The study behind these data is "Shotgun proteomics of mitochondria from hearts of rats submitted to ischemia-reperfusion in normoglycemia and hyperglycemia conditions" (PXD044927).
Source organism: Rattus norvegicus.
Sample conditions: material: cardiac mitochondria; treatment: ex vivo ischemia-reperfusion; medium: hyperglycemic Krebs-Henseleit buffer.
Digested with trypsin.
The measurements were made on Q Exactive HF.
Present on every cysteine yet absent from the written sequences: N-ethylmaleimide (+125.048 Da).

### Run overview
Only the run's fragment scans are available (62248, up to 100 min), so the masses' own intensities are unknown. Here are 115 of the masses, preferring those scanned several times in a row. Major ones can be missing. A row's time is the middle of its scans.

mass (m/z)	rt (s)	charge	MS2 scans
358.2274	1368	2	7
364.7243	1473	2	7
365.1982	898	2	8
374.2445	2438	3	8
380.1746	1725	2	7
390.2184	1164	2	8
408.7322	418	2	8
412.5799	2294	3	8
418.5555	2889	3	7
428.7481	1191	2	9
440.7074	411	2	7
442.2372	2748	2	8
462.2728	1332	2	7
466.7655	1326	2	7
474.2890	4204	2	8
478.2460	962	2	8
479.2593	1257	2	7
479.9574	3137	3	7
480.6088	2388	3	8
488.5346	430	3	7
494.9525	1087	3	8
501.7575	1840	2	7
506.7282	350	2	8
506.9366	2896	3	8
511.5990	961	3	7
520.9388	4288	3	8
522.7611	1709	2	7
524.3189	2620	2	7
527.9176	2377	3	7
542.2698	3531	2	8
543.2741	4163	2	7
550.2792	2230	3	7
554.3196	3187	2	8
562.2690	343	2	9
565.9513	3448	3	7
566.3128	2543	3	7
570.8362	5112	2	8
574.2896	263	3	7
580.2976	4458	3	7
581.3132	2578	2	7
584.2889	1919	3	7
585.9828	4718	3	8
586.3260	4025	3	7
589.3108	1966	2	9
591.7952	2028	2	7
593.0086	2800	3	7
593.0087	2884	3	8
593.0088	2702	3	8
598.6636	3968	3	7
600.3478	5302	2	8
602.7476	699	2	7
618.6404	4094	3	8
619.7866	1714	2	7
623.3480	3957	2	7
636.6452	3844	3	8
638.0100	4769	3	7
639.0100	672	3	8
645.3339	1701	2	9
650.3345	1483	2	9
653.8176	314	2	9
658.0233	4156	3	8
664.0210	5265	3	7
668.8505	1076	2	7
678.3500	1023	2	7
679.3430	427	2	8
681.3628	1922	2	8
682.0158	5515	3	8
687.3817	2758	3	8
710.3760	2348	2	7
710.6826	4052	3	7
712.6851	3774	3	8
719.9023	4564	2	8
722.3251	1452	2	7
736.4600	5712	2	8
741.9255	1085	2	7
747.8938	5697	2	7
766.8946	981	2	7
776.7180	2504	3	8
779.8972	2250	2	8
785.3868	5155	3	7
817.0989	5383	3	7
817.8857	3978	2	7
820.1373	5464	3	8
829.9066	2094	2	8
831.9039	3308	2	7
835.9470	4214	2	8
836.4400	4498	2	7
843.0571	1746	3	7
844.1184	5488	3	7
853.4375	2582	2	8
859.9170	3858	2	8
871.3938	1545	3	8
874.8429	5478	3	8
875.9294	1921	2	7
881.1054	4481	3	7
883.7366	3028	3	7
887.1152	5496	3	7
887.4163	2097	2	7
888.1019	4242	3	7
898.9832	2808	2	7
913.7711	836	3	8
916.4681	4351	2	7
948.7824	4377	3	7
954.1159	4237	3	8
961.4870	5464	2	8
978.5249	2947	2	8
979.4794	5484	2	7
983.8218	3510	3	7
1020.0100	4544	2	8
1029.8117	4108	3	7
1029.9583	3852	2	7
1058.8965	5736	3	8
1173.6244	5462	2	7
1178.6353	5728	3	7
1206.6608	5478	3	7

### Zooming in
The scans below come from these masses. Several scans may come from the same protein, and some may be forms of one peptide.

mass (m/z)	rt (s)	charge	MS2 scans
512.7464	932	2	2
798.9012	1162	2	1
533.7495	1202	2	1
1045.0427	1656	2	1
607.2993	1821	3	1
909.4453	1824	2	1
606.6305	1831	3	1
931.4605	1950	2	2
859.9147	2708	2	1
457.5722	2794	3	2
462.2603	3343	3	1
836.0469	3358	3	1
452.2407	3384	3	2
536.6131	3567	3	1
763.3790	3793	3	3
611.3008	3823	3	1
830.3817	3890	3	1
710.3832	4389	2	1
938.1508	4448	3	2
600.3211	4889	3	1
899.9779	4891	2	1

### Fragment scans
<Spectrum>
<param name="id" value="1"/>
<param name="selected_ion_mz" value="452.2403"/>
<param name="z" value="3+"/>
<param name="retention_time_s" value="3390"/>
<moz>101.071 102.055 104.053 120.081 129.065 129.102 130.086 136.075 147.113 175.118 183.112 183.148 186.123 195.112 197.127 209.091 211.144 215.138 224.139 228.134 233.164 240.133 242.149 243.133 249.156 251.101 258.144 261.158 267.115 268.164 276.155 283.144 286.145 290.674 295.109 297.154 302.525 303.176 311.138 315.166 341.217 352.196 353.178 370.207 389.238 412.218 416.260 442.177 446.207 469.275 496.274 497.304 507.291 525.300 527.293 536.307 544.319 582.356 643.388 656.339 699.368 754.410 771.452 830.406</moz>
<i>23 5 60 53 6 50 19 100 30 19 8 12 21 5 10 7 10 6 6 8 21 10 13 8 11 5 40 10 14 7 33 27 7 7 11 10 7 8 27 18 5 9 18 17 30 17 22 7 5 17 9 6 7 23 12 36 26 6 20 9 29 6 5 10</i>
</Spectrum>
Labelled peaks:
* 147.113 = y1
* 276.155 = y2
* 389.238 = y3
* 536.307 = y4
* 699.368 = y5
* 830.406 = y6
* 186.123 = b2
* 315.166 = b3
* 412.218 = b4
* 525.300 = b5
* 656.339 = b6
* 129.102 = y1-H2O
* 130.086 = y1-NH3
* 258.144 = y2-H2O
* 297.154 = b3-H2O
* 507.291 = b5-H2O
* 497.304 = a5
* 183.148 = int PL-CO
* 211.144 = int PL
* 215.138 = int IE-CO
* 233.164 = int FI-CO
* 243.133 = int IE
* 261.158 = int FI
* 267.115 = int MY-CO
* 283.144 = int YF-CO
* 295.109 = int MY
* 311.138 = int YF
* 442.177 = int MYF
* 102.055 = imm E
* 104.053 = imm M
* 120.081 = imm F
* 136.075 = imm Y
Likeliest peptide: GKEPLMYFIEK
Confidence: 0.99
From: Myomesin 2 (Myom2, A0A8I6AC90)

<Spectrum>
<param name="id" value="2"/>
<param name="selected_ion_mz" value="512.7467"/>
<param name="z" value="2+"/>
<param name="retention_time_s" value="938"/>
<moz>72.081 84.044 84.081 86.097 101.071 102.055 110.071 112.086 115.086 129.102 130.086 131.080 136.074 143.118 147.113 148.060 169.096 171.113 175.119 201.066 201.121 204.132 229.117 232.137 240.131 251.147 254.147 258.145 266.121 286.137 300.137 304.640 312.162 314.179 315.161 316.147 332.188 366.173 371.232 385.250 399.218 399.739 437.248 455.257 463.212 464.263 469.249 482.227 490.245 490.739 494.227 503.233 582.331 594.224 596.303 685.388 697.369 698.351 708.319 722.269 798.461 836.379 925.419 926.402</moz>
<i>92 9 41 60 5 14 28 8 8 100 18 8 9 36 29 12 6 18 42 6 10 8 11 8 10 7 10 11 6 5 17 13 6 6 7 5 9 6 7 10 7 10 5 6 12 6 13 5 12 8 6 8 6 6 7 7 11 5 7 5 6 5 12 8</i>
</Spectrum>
Labelled peaks:
* 147.113 = y1
* 204.132 = y2
* 332.188 = y3
* 469.249 = y4
* 582.331 = y5
* 697.369 = y6
* 925.419 = y7
* 463.212 = y7++
* 129.102 = y1-H2O
* 130.086 = y1-NH3
* 314.179 = y3-H2O
* 315.161 = y3-NH3
* 300.137 = a2
* 366.173 = int DLH
* 72.081 = imm V
* 84.044 = imm Q-NH3
* 84.081 = imm K-NH3
* 86.097 = imm L/I
* 101.071 = imm Q
* 110.071 = imm H
Likeliest peptide: VCDLHQGK
Confidence: 0.99
From: Myomesin 2 (Myom2, A0A8I6AC90)

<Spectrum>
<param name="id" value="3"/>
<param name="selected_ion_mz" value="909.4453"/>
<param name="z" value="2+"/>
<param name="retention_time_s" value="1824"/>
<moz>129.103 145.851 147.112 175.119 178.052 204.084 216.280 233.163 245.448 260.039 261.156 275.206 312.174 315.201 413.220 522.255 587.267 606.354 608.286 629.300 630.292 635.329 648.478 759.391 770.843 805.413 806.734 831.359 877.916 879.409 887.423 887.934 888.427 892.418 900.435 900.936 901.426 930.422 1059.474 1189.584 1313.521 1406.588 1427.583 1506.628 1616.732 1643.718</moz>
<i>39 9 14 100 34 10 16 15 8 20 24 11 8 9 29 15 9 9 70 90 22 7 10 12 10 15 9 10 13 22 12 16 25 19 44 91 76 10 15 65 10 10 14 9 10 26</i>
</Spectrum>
Labelled peaks:
* 175.119 = y1
* 312.174 = y2
* 413.220 = y3
* 629.300 = y5
* 831.359 = y7
* 930.422 = y8
* 1059.474 = y9
* 608.286 = y10++
* 261.156 = b2
* 1189.584 = b10
* 770.843 = y13-NH3++
* 630.292 = b11-NH3++
* 233.163 = a2
* 900.435 = parent-H2O++
* 900.936 = parent-NH3++
Likeliest peptide: FIINDREVSDSETHR
Confidence: 0.99
From: Myomesin 2 (Myom2, A0A8I6AC90)

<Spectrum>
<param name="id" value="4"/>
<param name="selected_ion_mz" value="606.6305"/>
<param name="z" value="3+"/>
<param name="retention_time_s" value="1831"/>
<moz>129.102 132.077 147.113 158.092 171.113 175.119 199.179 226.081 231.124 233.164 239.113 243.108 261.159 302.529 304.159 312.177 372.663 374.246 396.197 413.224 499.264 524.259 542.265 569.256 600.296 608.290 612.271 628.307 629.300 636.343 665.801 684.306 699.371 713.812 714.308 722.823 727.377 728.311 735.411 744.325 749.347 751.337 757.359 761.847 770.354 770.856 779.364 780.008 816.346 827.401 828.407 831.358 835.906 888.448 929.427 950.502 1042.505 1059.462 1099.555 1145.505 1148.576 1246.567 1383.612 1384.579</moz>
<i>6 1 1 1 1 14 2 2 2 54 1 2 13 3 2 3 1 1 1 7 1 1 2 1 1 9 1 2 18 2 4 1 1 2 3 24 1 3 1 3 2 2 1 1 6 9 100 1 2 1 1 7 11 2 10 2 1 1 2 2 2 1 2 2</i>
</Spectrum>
Same neutral mass as scan 3, at another charge and at about the same time. Shared peaks include that scan's b2, y1, y2, y3, y5, y7, y9 and y10++.
Labelled peaks:
* 175.119 = y1
* 312.177 = y2
* 413.224 = y3
* 542.265 = y4
* 629.300 = y5
* 744.325 = y6
* 372.663 = y6++
* 831.358 = y7
* 1059.462 = y9
* 608.290 = y10++
* 665.801 = y11++
* 722.823 = y12++
* 779.364 = y13++
* 835.906 = y14++
* 261.159 = b2
* 374.246 = b3
* 888.448 = b7
* 158.092 = y1-NH3
* 396.197 = y3-NH3
* 524.259 = y4-H2O
* 612.271 = y5-NH3
* 713.812 = y12-H2O++
* 714.308 = y12-NH3++
* 770.354 = y13-H2O++
* 770.856 = y13-NH3++
* 827.401 = y14-NH3++
* 233.164 = a2
* 239.113 = int TH
* 499.264 = int INDR
Likeliest peptide: FIINDREVSDSETHR
Confidence: 0.99
From: Myomesin 2 (Myom2, A0A8I6AC90)

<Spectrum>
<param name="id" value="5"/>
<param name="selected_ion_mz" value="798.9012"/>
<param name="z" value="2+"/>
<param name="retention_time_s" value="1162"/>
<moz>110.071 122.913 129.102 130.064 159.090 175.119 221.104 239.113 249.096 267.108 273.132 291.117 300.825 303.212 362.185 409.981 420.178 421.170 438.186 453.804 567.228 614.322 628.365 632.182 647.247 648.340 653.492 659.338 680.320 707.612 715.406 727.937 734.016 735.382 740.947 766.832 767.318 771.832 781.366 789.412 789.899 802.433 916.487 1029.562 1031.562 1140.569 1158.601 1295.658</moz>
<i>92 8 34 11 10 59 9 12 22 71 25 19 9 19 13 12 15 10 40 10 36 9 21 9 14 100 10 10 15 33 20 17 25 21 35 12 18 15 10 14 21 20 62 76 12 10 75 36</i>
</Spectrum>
Labelled peaks:
* 175.119 = y1
* 628.365 = y5
* 715.406 = y6
* 802.433 = y7
* 916.487 = y8
* 1029.562 = y9
* 1158.601 = y10
* 1295.658 = y11
* 648.340 = y11++
* 438.186 = b3
* 567.228 = b4
* 680.320 = b5
* 420.178 = b3-H2O
* 421.170 = b3-NH3
* 273.132 = a2
* 789.899 = parent-NH3++
* 239.113 = int HE-CO
* 249.096 = int HE-H2O
* 267.108 = int HE
* 110.071 = imm H
* 159.090 = imm W
Likeliest peptide: NWHEINSSPVKER picked at isotope +1
Confidence: 0.99
From: Myomesin 2 (Myom2, A0A8I6AC90)

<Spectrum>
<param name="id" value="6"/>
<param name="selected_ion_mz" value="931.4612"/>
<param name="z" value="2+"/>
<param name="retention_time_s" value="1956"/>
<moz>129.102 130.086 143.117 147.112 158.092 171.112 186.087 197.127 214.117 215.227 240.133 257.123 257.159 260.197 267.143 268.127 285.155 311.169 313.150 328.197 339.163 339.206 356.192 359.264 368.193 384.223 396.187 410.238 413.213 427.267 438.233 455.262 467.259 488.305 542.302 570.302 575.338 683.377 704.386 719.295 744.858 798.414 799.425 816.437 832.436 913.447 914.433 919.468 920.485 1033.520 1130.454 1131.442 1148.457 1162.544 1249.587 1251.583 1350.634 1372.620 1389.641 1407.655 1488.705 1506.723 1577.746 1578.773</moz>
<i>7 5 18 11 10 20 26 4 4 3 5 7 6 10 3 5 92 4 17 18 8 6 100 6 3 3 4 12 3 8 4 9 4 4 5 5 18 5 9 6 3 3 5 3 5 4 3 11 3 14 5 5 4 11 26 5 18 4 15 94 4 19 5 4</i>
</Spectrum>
Labelled peaks:
* 147.112 = y1
* 260.197 = y2
* 359.264 = y3
* 488.305 = y4
* 575.338 = y5
* 704.386 = y6
* 832.436 = y7
* 919.468 = y8
* 1033.520 = y9
* 1162.544 = y10
* 1249.587 = y11
* 1350.634 = y12
* 1407.655 = y13
* 1506.723 = y14
* 1577.746 = y15
* 171.112 = b2
* 285.155 = b3
* 356.192 = b4
* 455.262 = b5
* 129.102 = y1-H2O
* 130.086 = y1-NH3
* 1389.641 = y13-H2O
* 1488.705 = y14-H2O
* 744.858 = y14-H2O++
* 267.143 = b3-H2O
* 268.127 = b3-NH3
* 339.163 = b4-NH3
* 438.233 = b5-NH3
* 143.117 = a2
* 257.159 = a3
* 328.197 = a4
* 427.267 = a5
* 158.092 = int NA-CO
* 186.087 = int NA
* 214.117 = int VN
* 384.223 = int VNAV
Likeliest peptide: AVNAVGTSENSQESEVIK
Confidence: 0.99
From: Myomesin 2 (Myom2, A0A8I6AC90)

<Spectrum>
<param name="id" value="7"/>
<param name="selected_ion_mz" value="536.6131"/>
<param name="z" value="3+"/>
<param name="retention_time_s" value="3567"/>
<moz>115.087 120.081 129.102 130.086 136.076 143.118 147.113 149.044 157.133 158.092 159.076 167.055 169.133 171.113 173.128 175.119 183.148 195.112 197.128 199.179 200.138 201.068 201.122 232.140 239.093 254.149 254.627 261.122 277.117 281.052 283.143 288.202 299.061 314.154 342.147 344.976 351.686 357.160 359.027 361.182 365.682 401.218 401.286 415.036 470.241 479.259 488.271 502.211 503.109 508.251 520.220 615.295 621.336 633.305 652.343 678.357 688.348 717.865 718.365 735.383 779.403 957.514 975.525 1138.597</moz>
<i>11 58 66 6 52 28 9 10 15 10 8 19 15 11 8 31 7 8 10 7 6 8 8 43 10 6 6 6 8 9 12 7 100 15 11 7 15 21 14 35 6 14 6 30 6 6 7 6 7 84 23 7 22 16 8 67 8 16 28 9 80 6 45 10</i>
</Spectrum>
Labelled peaks:
* 175.119 = y1
* 232.140 = y2
* 361.182 = y3
* 508.251 = y4
* 254.627 = y4++
* 621.336 = y5
* 678.357 = y6
* 779.403 = y7
* 975.525 = y9
* 488.271 = y9++
* 1138.597 = y10
* 342.147 = b2
* 470.241 = b3
* 633.305 = b4
* 365.682 = b5++
* 158.092 = y1-NH3
* 957.514 = y9-H2O
* 479.259 = y9-H2O++
* 615.295 = b4-H2O
* 314.154 = a2
* 143.118 = int GL-CO
* 159.076 = int TG
* 169.133 = int PV-CO
* 171.113 = int GL
* 173.128 = int VT-CO
* 197.128 = int PV
* 201.122 = int VT
* 261.122 = int YP
* 277.117 = int FE
* 357.160 = int CK
* 520.220 = int CKY
* 120.081 = imm F
* 136.076 = imm Y
Likeliest peptide: ICKYPVTGLFEGR
Confidence: 0.99
From: Myomesin 2 (Myom2, A0A8I6AC90)

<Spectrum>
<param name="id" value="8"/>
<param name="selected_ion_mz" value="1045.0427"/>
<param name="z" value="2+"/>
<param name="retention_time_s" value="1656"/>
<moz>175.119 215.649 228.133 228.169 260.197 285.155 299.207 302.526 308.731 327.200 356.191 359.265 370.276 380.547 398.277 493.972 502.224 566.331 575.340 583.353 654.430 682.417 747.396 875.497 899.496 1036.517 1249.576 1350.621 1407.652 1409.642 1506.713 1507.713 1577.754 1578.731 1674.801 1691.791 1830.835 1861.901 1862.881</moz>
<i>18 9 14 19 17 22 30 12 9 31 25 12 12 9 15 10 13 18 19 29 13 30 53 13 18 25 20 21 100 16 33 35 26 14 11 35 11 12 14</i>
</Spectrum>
Against scan 6, this peptide measures about 227.16 Da heavier. Recurring here: scan 6's y2, y3, y5, y11, y12, y13, y14 and y15. Shifted by that mass: that scan's b2 to 398.277 (b4 here), b4 to 583.353 (b6 here), b5 to 682.417 (b7 here).
Labelled peaks:
* 260.197 = y2
* 359.265 = y3
* 575.340 = y5
* 1249.576 = y11
* 1350.621 = y12
* 1407.652 = y13
* 1506.713 = y14
* 1577.754 = y15
* 1691.791 = y16
* 1861.901 = y18
* 228.169 = b2
* 299.207 = b3
* 398.277 = b4
* 583.353 = b6
* 682.417 = b7
* 1674.801 = y16-NH3
* 566.331 = b6-NH3
* 370.276 = a4
* 654.430 = a7
* 1036.517 = parent-NH3++
* 228.133 = int AVG
* 285.155 = int AVN
* 356.191 = int AVNA
* 1507.713 = y14 isotope
Likeliest peptide: VKAVNAVGTSENSQESEVIK
Confidence: 0.99
From: Myomesin 2 (Myom2, A0A8I6AC90)

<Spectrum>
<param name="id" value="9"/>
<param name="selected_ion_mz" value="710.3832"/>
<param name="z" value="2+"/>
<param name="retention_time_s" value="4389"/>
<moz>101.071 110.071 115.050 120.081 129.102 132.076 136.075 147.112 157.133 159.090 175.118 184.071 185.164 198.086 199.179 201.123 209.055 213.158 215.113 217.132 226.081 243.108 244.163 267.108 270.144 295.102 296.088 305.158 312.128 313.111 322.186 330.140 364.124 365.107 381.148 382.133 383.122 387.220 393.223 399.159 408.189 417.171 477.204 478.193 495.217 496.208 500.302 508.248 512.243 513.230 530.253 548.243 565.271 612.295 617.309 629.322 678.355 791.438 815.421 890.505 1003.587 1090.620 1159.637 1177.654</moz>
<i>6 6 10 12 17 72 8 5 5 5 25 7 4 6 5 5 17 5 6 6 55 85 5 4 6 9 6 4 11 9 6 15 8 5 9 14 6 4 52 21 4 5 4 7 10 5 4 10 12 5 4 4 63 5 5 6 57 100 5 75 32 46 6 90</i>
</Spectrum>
Labelled peaks:
* 175.118 = y1
* 322.186 = y2
* 393.223 = y3
* 508.248 = y4
* 565.271 = y5
* 678.355 = y6
* 791.438 = y7
* 890.505 = y8
* 1003.587 = y9
* 1090.620 = y10
* 1177.654 = y11
* 243.108 = b2
* 330.140 = b3
* 417.171 = b4
* 530.253 = b5
* 629.322 = b6
* 305.158 = y2-NH3
* 548.243 = y5-NH3
* 387.220 = y7-H2O++
* 1159.637 = y11-H2O
* 226.081 = b2-NH3
* 312.128 = b3-H2O
* 313.111 = b3-NH3
* 399.159 = b4-H2O
* 512.243 = b5-H2O
* 513.230 = b5-NH3
* 612.295 = b6-NH3
* 215.113 = a2
* 185.164 = int LV-CO
* 201.123 = int SL
* 213.158 = int LV
* 101.071 = imm Q
* 120.081 = imm F
Likeliest peptide: NQSSLVLIGDAFR
Confidence: 0.99
From: Myomesin 2 (Myom2, A0A8I6AC90)

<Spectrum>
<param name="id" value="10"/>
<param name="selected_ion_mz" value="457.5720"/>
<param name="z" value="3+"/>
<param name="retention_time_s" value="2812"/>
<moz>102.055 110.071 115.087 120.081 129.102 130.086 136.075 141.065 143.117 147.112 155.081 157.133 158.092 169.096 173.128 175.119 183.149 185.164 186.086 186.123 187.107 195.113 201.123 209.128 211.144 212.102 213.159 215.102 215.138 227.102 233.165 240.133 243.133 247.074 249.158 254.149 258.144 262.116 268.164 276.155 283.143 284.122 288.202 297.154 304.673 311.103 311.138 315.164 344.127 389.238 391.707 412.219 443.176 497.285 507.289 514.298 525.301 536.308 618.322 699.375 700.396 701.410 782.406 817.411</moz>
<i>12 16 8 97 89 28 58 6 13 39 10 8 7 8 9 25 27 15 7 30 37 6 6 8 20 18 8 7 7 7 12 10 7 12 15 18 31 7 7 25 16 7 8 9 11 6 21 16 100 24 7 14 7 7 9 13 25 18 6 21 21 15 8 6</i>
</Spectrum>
Relative to scan 1, this peptide measures about 16.00 Da heavier. The peaks in common include that scan's b3, b4, b5, y1, y2, y3, y4 and y5.
Labelled peaks:
* 147.112 = y1
* 276.155 = y2
* 389.238 = y3
* 536.308 = y4
* 699.375 = y5
* 186.123 = b2
* 315.164 = b3
* 412.219 = b4
* 525.301 = b5
* 129.102 = y1-H2O
* 130.086 = y1-NH3
* 258.144 = y2-H2O
* 782.406 = y6-CH4SO
* 169.096 = b2-NH3
* 297.154 = b3-H2O
* 507.289 = b5-H2O
* 254.149 = b5-H2O++
* 183.149 = int PL-CO
* 211.144 = int PL
* 215.138 = int IE-CO
* 227.102 = int EP
* 243.133 = int IE
* 283.143 = int YF-CO
* 311.103 = int M(+15.99)Y
* 311.138 = int YF
* 102.055 = imm E
* 120.081 = imm F
* 136.075 = imm Y
Likeliest peptide: GKEPLM(+15.99)YFIEK
Confidence: 0.99
From: Myomesin 2 (Myom2, A0A8I6AC90)

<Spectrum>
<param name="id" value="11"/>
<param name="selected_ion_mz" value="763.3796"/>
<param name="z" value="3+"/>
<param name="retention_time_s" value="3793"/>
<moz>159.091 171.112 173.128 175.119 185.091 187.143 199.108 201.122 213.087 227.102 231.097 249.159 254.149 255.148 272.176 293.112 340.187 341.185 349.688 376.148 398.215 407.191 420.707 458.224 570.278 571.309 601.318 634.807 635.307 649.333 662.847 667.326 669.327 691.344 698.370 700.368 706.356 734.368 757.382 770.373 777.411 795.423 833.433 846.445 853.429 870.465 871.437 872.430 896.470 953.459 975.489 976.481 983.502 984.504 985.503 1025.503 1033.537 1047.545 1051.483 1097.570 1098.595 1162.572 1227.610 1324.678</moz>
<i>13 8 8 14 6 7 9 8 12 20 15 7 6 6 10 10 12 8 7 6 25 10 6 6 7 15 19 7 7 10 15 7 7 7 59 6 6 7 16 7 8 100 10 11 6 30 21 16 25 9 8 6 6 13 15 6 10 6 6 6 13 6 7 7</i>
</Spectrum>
Labelled peaks:
* 601.318 = y5
* 698.370 = y6
* 349.688 = y6++
* 795.423 = y7
* 398.215 = y7++
* 896.470 = y8
* 1025.503 = y9
* 757.382 = b6
* 870.465 = b7
* 1033.537 = b8
* 1162.572 = b9
* 777.411 = y7-H2O
* 272.176 = a2
* 171.112 = int TP-CO
* 185.091 = int PD-CO
* 199.108 = int TP
* 213.087 = int PD
* 231.097 = int ET
* 293.112 = int YE
* 407.191 = int PPPD
* 458.224 = int KDDV
* 159.091 = imm W
Likeliest peptide: WLKDDVLYETETPPPDLEK
Confidence: 0.99
From: Myomesin 2 (Myom2, A0A8I6AC90)

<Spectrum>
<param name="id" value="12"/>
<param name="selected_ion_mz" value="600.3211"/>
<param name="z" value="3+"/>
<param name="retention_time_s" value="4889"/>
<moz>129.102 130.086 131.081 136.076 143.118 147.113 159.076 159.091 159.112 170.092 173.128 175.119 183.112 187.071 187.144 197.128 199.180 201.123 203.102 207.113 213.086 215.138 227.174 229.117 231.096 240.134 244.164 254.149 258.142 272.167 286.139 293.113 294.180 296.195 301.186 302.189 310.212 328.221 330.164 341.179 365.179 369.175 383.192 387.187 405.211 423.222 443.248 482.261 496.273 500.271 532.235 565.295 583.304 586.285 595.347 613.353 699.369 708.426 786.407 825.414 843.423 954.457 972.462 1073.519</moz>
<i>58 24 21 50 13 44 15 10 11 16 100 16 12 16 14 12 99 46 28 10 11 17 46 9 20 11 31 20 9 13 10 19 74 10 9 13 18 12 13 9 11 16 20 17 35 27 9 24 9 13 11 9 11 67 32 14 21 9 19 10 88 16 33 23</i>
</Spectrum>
Labelled peaks:
* 147.113 = y1
* 294.180 = y2
* 423.222 = y3
* 586.285 = y4
* 699.369 = y5
* 786.407 = y6
* 843.423 = y7
* 972.462 = y8
* 1073.519 = y9
* 227.174 = b2
* 328.221 = b3
* 613.353 = b6
* 129.102 = y1-H2O
* 130.086 = y1-NH3
* 405.211 = y3-H2O
* 341.179 = y5-H2O++
* 825.414 = y7-H2O
* 954.457 = y8-H2O
* 310.212 = b3-H2O
* 595.347 = b6-H2O
* 708.426 = b7-H2O
* 199.180 = a2
* 159.076 = int EG-CO
* 173.128 = int TV-CO
* 183.112 = int TV-H2O
* 187.071 = int EG
* 187.144 = int LT-CO
* 197.128 = int LT-H2O
* 201.123 = int TV
* 203.102 = int TE-CO
* 213.086 = int TE-H2O
* 215.138 = int LT
* 229.117 = int VE
* 231.096 = int TE
* 240.134 = int GSL-H2O
* 258.142 = int GSL
* 286.139 = int VEG
* 293.113 = int YE
* 330.164 = int TVE
* 387.187 = int TVEG
* 443.248 = int LTVE
* 136.076 = imm Y
Likeliest peptide: ILTVEGLTEGSLYEFK
Confidence: 0.99
From: Myomesin 2 (Myom2, A0A8I6AC90)

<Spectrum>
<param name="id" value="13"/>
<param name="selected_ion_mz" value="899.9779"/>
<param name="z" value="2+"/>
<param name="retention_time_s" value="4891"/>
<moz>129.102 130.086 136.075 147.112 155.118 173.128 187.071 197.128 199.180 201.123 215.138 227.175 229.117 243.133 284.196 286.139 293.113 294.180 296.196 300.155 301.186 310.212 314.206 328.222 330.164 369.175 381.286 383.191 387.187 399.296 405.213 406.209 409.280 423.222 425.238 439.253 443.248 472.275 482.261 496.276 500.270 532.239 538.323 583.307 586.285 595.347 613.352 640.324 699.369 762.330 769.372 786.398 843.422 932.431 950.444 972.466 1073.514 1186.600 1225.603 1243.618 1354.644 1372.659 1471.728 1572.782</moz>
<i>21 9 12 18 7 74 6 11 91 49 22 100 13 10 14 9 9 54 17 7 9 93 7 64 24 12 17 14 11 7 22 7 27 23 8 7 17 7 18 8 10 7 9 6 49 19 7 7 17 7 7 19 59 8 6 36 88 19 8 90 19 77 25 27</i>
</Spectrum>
The same neutral mass as scan 12, at another charge and at about the same time. Shared peaks include scan 12's y2, y3, y4, y5, y6, y7, y8 and y9.
Labelled peaks:
* 147.112 = y1
* 294.180 = y2
* 423.222 = y3
* 586.285 = y4
* 699.369 = y5
* 786.398 = y6
* 843.422 = y7
* 972.466 = y8
* 1073.514 = y9
* 1186.600 = y10
* 1243.618 = y11
* 1372.659 = y12
* 1471.728 = y13
* 1572.782 = y14
* 227.175 = b2
* 328.222 = b3
* 613.352 = b6
* 129.102 = y1-H2O
* 130.086 = y1-NH3
* 405.213 = y3-H2O
* 769.372 = y6-NH3
* 1225.603 = y11-H2O
* 1354.644 = y12-H2O
* 310.212 = b3-H2O
* 409.280 = b4-H2O
* 538.323 = b5-H2O
* 595.347 = b6-H2O
* 199.180 = a2
* 173.128 = int TV-CO
* 187.071 = int EG
* 197.128 = int LT-H2O
* 201.123 = int TV
* 215.138 = int LT
* 229.117 = int VE
* 286.139 = int VEG
* 293.113 = int YE
* 296.196 = int LTV-H2O
* 300.155 = int EGL
* 314.206 = int LTV
* 330.164 = int TVE
* 387.187 = int TVEG
* 443.248 = int LTVE
* 136.075 = imm Y
Likeliest peptide: ILTVEGLTEGSLYEFK
Confidence: 0.99
From: Myomesin 2 (Myom2, A0A8I6AC90)

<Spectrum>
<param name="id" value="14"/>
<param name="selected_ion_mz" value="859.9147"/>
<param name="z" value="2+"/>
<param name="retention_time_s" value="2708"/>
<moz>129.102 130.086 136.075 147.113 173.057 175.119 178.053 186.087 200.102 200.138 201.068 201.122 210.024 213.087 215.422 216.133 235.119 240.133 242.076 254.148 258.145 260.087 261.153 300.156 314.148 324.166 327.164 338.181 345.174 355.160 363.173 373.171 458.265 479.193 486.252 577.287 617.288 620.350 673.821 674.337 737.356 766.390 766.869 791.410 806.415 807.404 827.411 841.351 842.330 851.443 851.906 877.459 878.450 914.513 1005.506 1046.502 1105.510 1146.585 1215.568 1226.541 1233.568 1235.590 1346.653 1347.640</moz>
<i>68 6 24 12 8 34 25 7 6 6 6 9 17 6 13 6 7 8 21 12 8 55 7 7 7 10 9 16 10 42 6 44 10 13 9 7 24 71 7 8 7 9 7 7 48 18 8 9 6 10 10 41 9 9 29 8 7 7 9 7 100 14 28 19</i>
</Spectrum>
Labelled peaks:
* 175.119 = y1
* 338.181 = y2
* 620.350 = y5
* 806.415 = y7
* 877.459 = y8
* 1005.506 = y9
* 1233.568 = y10
* 617.288 = y10++
* 1346.653 = y11
* 673.821 = y11++
* 173.057 = b2
* 260.087 = b3
* 373.171 = b4
* 486.252 = b5
* 1215.568 = y10-H2O
* 242.076 = b3-H2O
* 355.160 = b4-H2O
* 345.174 = a4
* 200.102 = int QA
* 201.122 = int SL
* 240.133 = int GSL-H2O
* 258.145 = int GSL
* 136.075 = imm Y
Likeliest peptide: DGSLICQAGEPGKYR
Confidence: 0.99
From: Myomesin 2 (Myom2, A0A8I6AC90)

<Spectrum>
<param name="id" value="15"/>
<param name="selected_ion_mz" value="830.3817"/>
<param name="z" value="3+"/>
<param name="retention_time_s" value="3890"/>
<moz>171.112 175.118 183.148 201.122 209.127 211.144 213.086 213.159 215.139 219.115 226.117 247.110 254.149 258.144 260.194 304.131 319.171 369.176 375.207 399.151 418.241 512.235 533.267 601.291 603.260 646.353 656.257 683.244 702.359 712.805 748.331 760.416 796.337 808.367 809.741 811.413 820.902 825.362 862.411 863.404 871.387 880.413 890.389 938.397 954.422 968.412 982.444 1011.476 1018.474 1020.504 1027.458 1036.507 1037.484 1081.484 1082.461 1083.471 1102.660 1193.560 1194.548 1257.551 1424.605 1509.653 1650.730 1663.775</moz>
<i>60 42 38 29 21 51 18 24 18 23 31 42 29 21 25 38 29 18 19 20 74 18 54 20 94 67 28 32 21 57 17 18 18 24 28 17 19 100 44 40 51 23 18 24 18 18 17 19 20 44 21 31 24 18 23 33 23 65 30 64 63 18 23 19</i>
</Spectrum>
Labelled peaks:
* 175.118 = y1
* 1081.484 = y8
* 1424.605 = y11
* 712.805 = y11++
* 748.331 = y12++
* 825.362 = y14++
* 399.151 = b4
* 512.235 = b5
* 1037.484 = y19-NH3++
Likeliest peptide: DADPLVTGAPGAPMDLQCHDANR
Confidence: 0.90
From: Myomesin 2 (Myom2, A0A8I6AC90)

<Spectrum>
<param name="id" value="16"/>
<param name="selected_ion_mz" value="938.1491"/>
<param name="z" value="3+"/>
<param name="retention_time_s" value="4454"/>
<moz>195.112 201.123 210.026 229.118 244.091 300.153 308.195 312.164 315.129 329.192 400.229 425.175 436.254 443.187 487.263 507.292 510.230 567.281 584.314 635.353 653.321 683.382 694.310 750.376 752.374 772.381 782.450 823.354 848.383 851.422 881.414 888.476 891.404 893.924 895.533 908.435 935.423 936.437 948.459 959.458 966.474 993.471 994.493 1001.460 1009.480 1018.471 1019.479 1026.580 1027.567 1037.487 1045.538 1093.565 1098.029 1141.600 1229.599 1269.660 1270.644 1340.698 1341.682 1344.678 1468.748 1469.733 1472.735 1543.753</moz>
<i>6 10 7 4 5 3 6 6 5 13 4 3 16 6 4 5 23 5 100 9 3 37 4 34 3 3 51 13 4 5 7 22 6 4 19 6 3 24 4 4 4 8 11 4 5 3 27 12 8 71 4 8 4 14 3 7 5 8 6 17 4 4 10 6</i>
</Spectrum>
Labelled peaks:
* 329.192 = y3
* 400.229 = y4
* 487.263 = y5
* 584.314 = y6
* 683.382 = y7
* 782.450 = y8
* 895.533 = y9
* 1026.580 = y10
* 1141.600 = y11
* 1269.660 = y12
* 1340.698 = y13
* 1468.748 = y14
* 888.476 = y17++
* 510.230 = b5
* 694.310 = b7
* 823.354 = b8
* 936.437 = b9
* 1037.487 = b10
* 1344.678 = b13
* 1472.735 = b14
* 893.924 = b17++
* 959.458 = b18++
* 312.164 = y3-NH3
* 567.281 = y6-NH3
* 1019.479 = b10-H2O
* 195.112 = int PP
* 201.123 = int LS
* 244.091 = int QD
* 308.195 = int PPI
* 315.129 = int AQD
* 436.254 = int PPIQ
* 443.187 = int QAQD
* 507.292 = int PPIQA
* 635.353 = int PPIQAQ
* 653.321 = int PIQAQD
Likeliest peptide: HGLSDPSEITPPIQAQDMIVVPSAPGR
Confidence: 0.99
From: Myomesin 2 (Myom2, A0A8I6AC90)

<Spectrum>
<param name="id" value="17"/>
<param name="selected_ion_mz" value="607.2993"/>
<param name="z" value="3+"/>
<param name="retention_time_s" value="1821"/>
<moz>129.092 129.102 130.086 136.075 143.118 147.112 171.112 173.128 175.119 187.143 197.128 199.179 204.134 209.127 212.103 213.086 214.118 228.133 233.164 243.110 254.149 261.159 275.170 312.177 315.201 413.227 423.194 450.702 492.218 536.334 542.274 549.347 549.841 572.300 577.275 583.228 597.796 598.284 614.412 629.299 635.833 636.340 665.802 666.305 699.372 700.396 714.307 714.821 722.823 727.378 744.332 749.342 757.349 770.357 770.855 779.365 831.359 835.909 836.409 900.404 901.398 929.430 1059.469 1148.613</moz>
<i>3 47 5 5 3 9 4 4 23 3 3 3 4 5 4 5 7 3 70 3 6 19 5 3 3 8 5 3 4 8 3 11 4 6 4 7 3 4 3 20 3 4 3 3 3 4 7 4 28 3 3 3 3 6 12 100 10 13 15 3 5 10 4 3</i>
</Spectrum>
Labelled peaks:
* 175.119 = y1
* 312.177 = y2
* 413.227 = y3
* 629.299 = y5
* 744.332 = y6
* 831.359 = y7
* 1059.469 = y9
* 665.802 = y11++
* 722.823 = y12++
* 779.365 = y13++
* 835.909 = y14++
* 261.159 = b2
* 714.307 = y12-NH3++
* 770.357 = y13-H2O++
* 770.855 = y13-NH3++
* 233.164 = a2
* 228.133 = int IN
* 666.305 = y11++ isotope
* 836.409 = y14++ isotope
Likeliest peptide: FIINDREVSDSETHR picked at isotope +2
Confidence: 0.99
From: Myomesin 2 (Myom2, A0A8I6AC90)

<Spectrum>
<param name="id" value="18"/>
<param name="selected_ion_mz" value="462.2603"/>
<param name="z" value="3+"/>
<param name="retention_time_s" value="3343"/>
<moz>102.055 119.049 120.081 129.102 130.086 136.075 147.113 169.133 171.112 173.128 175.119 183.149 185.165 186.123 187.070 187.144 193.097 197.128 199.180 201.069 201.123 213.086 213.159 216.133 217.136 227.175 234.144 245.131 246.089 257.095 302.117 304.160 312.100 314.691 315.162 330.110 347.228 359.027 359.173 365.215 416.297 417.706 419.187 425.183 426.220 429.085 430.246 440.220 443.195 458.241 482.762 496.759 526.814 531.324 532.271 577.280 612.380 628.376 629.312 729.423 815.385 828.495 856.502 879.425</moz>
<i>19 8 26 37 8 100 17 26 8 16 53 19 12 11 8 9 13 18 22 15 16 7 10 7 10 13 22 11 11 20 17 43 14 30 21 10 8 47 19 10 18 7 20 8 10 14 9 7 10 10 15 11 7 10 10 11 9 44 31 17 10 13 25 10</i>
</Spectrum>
Labelled peaks:
* 175.119 = y1
* 416.297 = y3
* 531.324 = y4
* 628.376 = y5
* 314.691 = y5++
* 729.423 = y6
* 365.215 = y6++
* 828.495 = y7
* 330.110 = b2
* 443.195 = b3
* 312.100 = b2-H2O
* 425.183 = b3-H2O
* 201.069 = a1
* 302.117 = a2
Likeliest peptide: CTLLVTPDLKR picked at isotope +1
Confidence: 0.99
From: Myomesin 2 (Myom2, A0A8I6AC90)

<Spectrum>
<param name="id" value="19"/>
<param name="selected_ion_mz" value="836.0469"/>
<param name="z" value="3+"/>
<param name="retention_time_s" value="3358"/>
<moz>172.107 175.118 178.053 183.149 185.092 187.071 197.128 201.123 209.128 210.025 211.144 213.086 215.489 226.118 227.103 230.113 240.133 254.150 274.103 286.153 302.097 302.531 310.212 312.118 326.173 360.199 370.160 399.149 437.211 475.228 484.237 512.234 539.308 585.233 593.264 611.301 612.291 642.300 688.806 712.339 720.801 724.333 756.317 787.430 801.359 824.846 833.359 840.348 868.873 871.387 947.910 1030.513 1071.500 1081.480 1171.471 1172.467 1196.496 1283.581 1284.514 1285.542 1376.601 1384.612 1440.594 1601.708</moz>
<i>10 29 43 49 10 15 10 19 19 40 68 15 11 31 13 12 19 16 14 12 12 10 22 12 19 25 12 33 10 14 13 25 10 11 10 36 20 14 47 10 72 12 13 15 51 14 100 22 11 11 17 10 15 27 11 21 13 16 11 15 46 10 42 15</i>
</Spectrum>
Labelled peaks:
* 175.118 = y1
* 360.199 = y3
* 475.228 = y4
* 612.291 = y5
* 840.348 = y6
* 1081.480 = y8
* 1196.496 = y9
* 1440.594 = y11
* 720.801 = y11++
* 756.317 = y12++
* 833.359 = y14++
* 868.873 = y15++
* 947.910 = y17++
* 187.071 = b2
* 302.097 = b3
* 399.149 = b4
* 512.234 = b5
* 611.301 = b6
* 1376.601 = y11-CH4SO
* 688.806 = y11-CH4SO++
* 1601.708 = y14-CH4SO
* 801.359 = y14-CH4SO++
* 824.846 = y14-NH3++
* 274.103 = a3
* 484.237 = a5
* 226.118 = int GAP
* 230.113 = int TGA
* 310.212 = int PLV
* 326.173 = int DPL
* 585.233 = int DLQC
Likeliest peptide: DADPLVTGAPGAPM(+15.99)DLQCHDANR picked at isotope +1
Confidence: 0.98
From: Myomesin 2 (Myom2, A0A8I6AC90)

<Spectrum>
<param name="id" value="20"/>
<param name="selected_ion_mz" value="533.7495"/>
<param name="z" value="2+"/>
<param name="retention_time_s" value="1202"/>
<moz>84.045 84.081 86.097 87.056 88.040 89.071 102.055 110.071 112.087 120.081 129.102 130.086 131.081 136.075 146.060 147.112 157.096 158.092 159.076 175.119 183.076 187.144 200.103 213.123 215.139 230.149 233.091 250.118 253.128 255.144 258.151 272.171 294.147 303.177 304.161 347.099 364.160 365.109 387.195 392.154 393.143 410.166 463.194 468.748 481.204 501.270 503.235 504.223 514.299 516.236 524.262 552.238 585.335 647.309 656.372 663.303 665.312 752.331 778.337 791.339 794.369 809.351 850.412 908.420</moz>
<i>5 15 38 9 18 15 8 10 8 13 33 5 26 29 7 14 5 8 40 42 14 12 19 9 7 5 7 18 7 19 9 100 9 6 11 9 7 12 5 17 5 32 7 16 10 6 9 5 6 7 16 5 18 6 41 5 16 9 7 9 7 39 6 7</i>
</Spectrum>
Labelled peaks:
* 175.119 = y1
* 303.177 = y2
* 752.331 = y6
* 809.351 = y7
* 908.420 = y8
* 159.076 = b2
* 158.092 = y1-NH3
* 503.235 = y3-H2O
* 504.223 = y3-NH3
* 791.339 = y7-H2O
* 131.081 = a2
* 230.149 = a3
* 84.045 = imm Q-NH3
* 112.087 = imm R-NH3
Likeliest peptide: SAVGSGSW(+31.99)QR
Confidence: 0.90
From: Myomesin 2 (Myom2, A0A8I6AC90)

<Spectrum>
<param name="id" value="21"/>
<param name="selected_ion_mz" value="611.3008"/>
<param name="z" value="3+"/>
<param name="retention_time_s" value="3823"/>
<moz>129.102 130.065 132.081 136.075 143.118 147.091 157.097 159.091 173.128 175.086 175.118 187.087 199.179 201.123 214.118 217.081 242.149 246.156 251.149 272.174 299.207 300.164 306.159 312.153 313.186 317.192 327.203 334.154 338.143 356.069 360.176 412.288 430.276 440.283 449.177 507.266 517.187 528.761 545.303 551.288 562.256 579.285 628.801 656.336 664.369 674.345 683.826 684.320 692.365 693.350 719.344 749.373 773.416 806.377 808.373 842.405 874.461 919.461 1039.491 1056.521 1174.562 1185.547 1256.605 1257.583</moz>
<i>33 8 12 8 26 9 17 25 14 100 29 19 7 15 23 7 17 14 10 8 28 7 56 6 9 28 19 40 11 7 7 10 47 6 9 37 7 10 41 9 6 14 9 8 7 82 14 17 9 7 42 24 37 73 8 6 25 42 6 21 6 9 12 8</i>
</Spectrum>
Labelled peaks:
* 175.118 = y1
* 507.266 = y4
* 719.344 = y6
* 360.176 = y6++
* 806.377 = y7
* 919.461 = y8
* 1056.521 = y9
* 528.761 = y9++
* 1185.547 = y10
* 1256.605 = y11
* 628.801 = y11++
* 749.373 = y13++
* 842.405 = y14++
* 334.154 = b2
* 1039.491 = y9-NH3
* 683.826 = y12-H2O++
* 684.320 = y12-NH3++
* 306.159 = a2
* 313.186 = int LQA
* 338.143 = int AEH
* 159.091 = imm W
Likeliest peptide: FWLQAEHLSPDANFR picked at isotope +1
Confidence: 0.99
From: Myomesin 2 (Myom2, A0A8I6AC90)

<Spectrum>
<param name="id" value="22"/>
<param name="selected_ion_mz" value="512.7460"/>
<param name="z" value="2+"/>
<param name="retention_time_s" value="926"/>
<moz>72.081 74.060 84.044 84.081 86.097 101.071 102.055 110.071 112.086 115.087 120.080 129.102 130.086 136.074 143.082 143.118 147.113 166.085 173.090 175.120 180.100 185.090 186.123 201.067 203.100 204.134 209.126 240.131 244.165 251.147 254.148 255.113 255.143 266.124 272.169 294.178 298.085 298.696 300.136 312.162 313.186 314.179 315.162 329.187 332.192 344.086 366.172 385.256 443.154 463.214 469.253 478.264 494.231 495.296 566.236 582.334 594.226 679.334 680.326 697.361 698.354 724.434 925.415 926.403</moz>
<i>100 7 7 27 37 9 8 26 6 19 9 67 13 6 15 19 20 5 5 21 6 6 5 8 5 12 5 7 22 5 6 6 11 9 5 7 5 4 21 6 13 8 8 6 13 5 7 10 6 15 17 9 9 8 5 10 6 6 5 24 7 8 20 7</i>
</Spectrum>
Same precursor as scan 2 and at about the same time. Recurring here: that scan's y1, y2, y3, y4, y5, y6, y7 and y7++.
Labelled peaks:
* 147.113 = y1
* 204.134 = y2
* 332.192 = y3
* 469.253 = y4
* 582.334 = y5
* 697.361 = y6
* 925.415 = y7
* 463.214 = y7++
* 443.154 = b3
* 129.102 = y1-H2O
* 130.086 = y1-NH3
* 186.123 = y2-H2O
* 314.179 = y3-H2O
* 315.162 = y3-NH3
* 300.136 = a2
* 251.147 = int LH
* 266.124 = int HQ
* 494.231 = int DLHQ
* 72.081 = imm V
* 84.044 = imm Q-NH3
* 84.081 = imm K-NH3
* 86.097 = imm L/I
* 101.071 = imm Q
* 110.071 = imm H
Likeliest peptide: VCDLHQGK
Confidence: 0.99
From: Myomesin 2 (Myom2, A0A8I6AC90)

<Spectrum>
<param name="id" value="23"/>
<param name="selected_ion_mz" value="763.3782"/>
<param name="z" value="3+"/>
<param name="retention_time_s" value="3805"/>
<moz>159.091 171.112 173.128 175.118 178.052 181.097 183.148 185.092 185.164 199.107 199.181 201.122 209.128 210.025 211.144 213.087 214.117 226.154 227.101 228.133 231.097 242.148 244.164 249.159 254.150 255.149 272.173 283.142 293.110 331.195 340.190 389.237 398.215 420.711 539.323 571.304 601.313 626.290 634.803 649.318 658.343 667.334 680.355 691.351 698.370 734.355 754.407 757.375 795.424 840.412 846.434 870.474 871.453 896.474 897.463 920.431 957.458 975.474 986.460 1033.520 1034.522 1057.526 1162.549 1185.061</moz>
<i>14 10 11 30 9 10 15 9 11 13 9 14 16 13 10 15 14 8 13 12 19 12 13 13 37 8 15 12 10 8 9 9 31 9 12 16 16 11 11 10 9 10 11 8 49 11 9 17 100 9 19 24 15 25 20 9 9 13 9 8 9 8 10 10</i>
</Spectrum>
Same precursor as scan 11 and at about the same time. Recurring here: that scan's b6, b7, b8, y5, y6, y7, y7++ and y8.
Labelled peaks:
* 389.237 = y3
* 601.313 = y5
* 698.370 = y6
* 795.424 = y7
* 398.215 = y7++
* 896.474 = y8
* 757.375 = b6
* 870.474 = b7
* 1033.520 = b8
* 680.355 = y6-H2O
* 986.460 = y17-NH3++
* 272.173 = a2
* 649.318 = int PPPDLE
* 159.091 = imm W
* 1034.522 = b8 isotope
Likeliest peptide: WLKDDVLYETETPPPDLEK
Confidence: 0.90
From: Myomesin 2 (Myom2, A0A8I6AC90)

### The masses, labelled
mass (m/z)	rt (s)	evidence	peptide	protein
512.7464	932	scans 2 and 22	VCDLHQGK	Myom2
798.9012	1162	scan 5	NWHEINSSPVKER picked at isotope +1	Myom2
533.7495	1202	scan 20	SAVGSGSW(+31.99)QR	Myom2
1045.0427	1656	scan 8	VKAVNAVGTSENSQESEVIK	Myom2
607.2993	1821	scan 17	FIINDREVSDSETHR picked at isotope +2	Myom2
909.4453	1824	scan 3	FIINDREVSDSETHR	Myom2
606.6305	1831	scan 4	FIINDREVSDSETHR	Myom2
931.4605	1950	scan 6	AVNAVGTSENSQESEVIK	Myom2
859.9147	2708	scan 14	DGSLICQAGEPGKYR	Myom2
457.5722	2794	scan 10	GKEPLM(+15.99)YFIEK	Myom2
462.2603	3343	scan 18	CTLLVTPDLKR picked at isotope +1	Myom2
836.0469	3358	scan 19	DADPLVTGAPGAPM(+15.99)DLQCHDANR picked at isotope +1	Myom2
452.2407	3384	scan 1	GKEPLMYFIEK	Myom2
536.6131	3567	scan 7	ICKYPVTGLFEGR	Myom2
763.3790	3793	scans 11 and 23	WLKDDVLYETETPPPDLEK	Myom2
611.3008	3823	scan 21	FWLQAEHLSPDANFR picked at isotope +1	Myom2
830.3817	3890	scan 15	DADPLVTGAPGAPMDLQCHDANR	Myom2
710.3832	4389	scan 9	NQSSLVLIGDAFR	Myom2
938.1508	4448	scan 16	HGLSDPSEITPPIQAQDMIVVPSAPGR	Myom2
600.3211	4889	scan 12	ILTVEGLTEGSLYEFK	Myom2
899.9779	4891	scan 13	ILTVEGLTEGSLYEFK	Myom2

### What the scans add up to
- Scans 1, 2, 3, 4, 5, 6, 7, 8, 9, 10, 11, 12, 13, 14, 15, 16, 17, 18, 19, 20, 21, 22 and 23: 16 peptides of Myomesin 2 (Myom2, A0A8I6AC90). These scans cover residues 249-263, 358-368, 433-455, 498-510, 597-617, 650-676, 743-762, 815-843, 933-940, 1093-1122, 1158-1170 and 1222-1240 of its 1523 residues.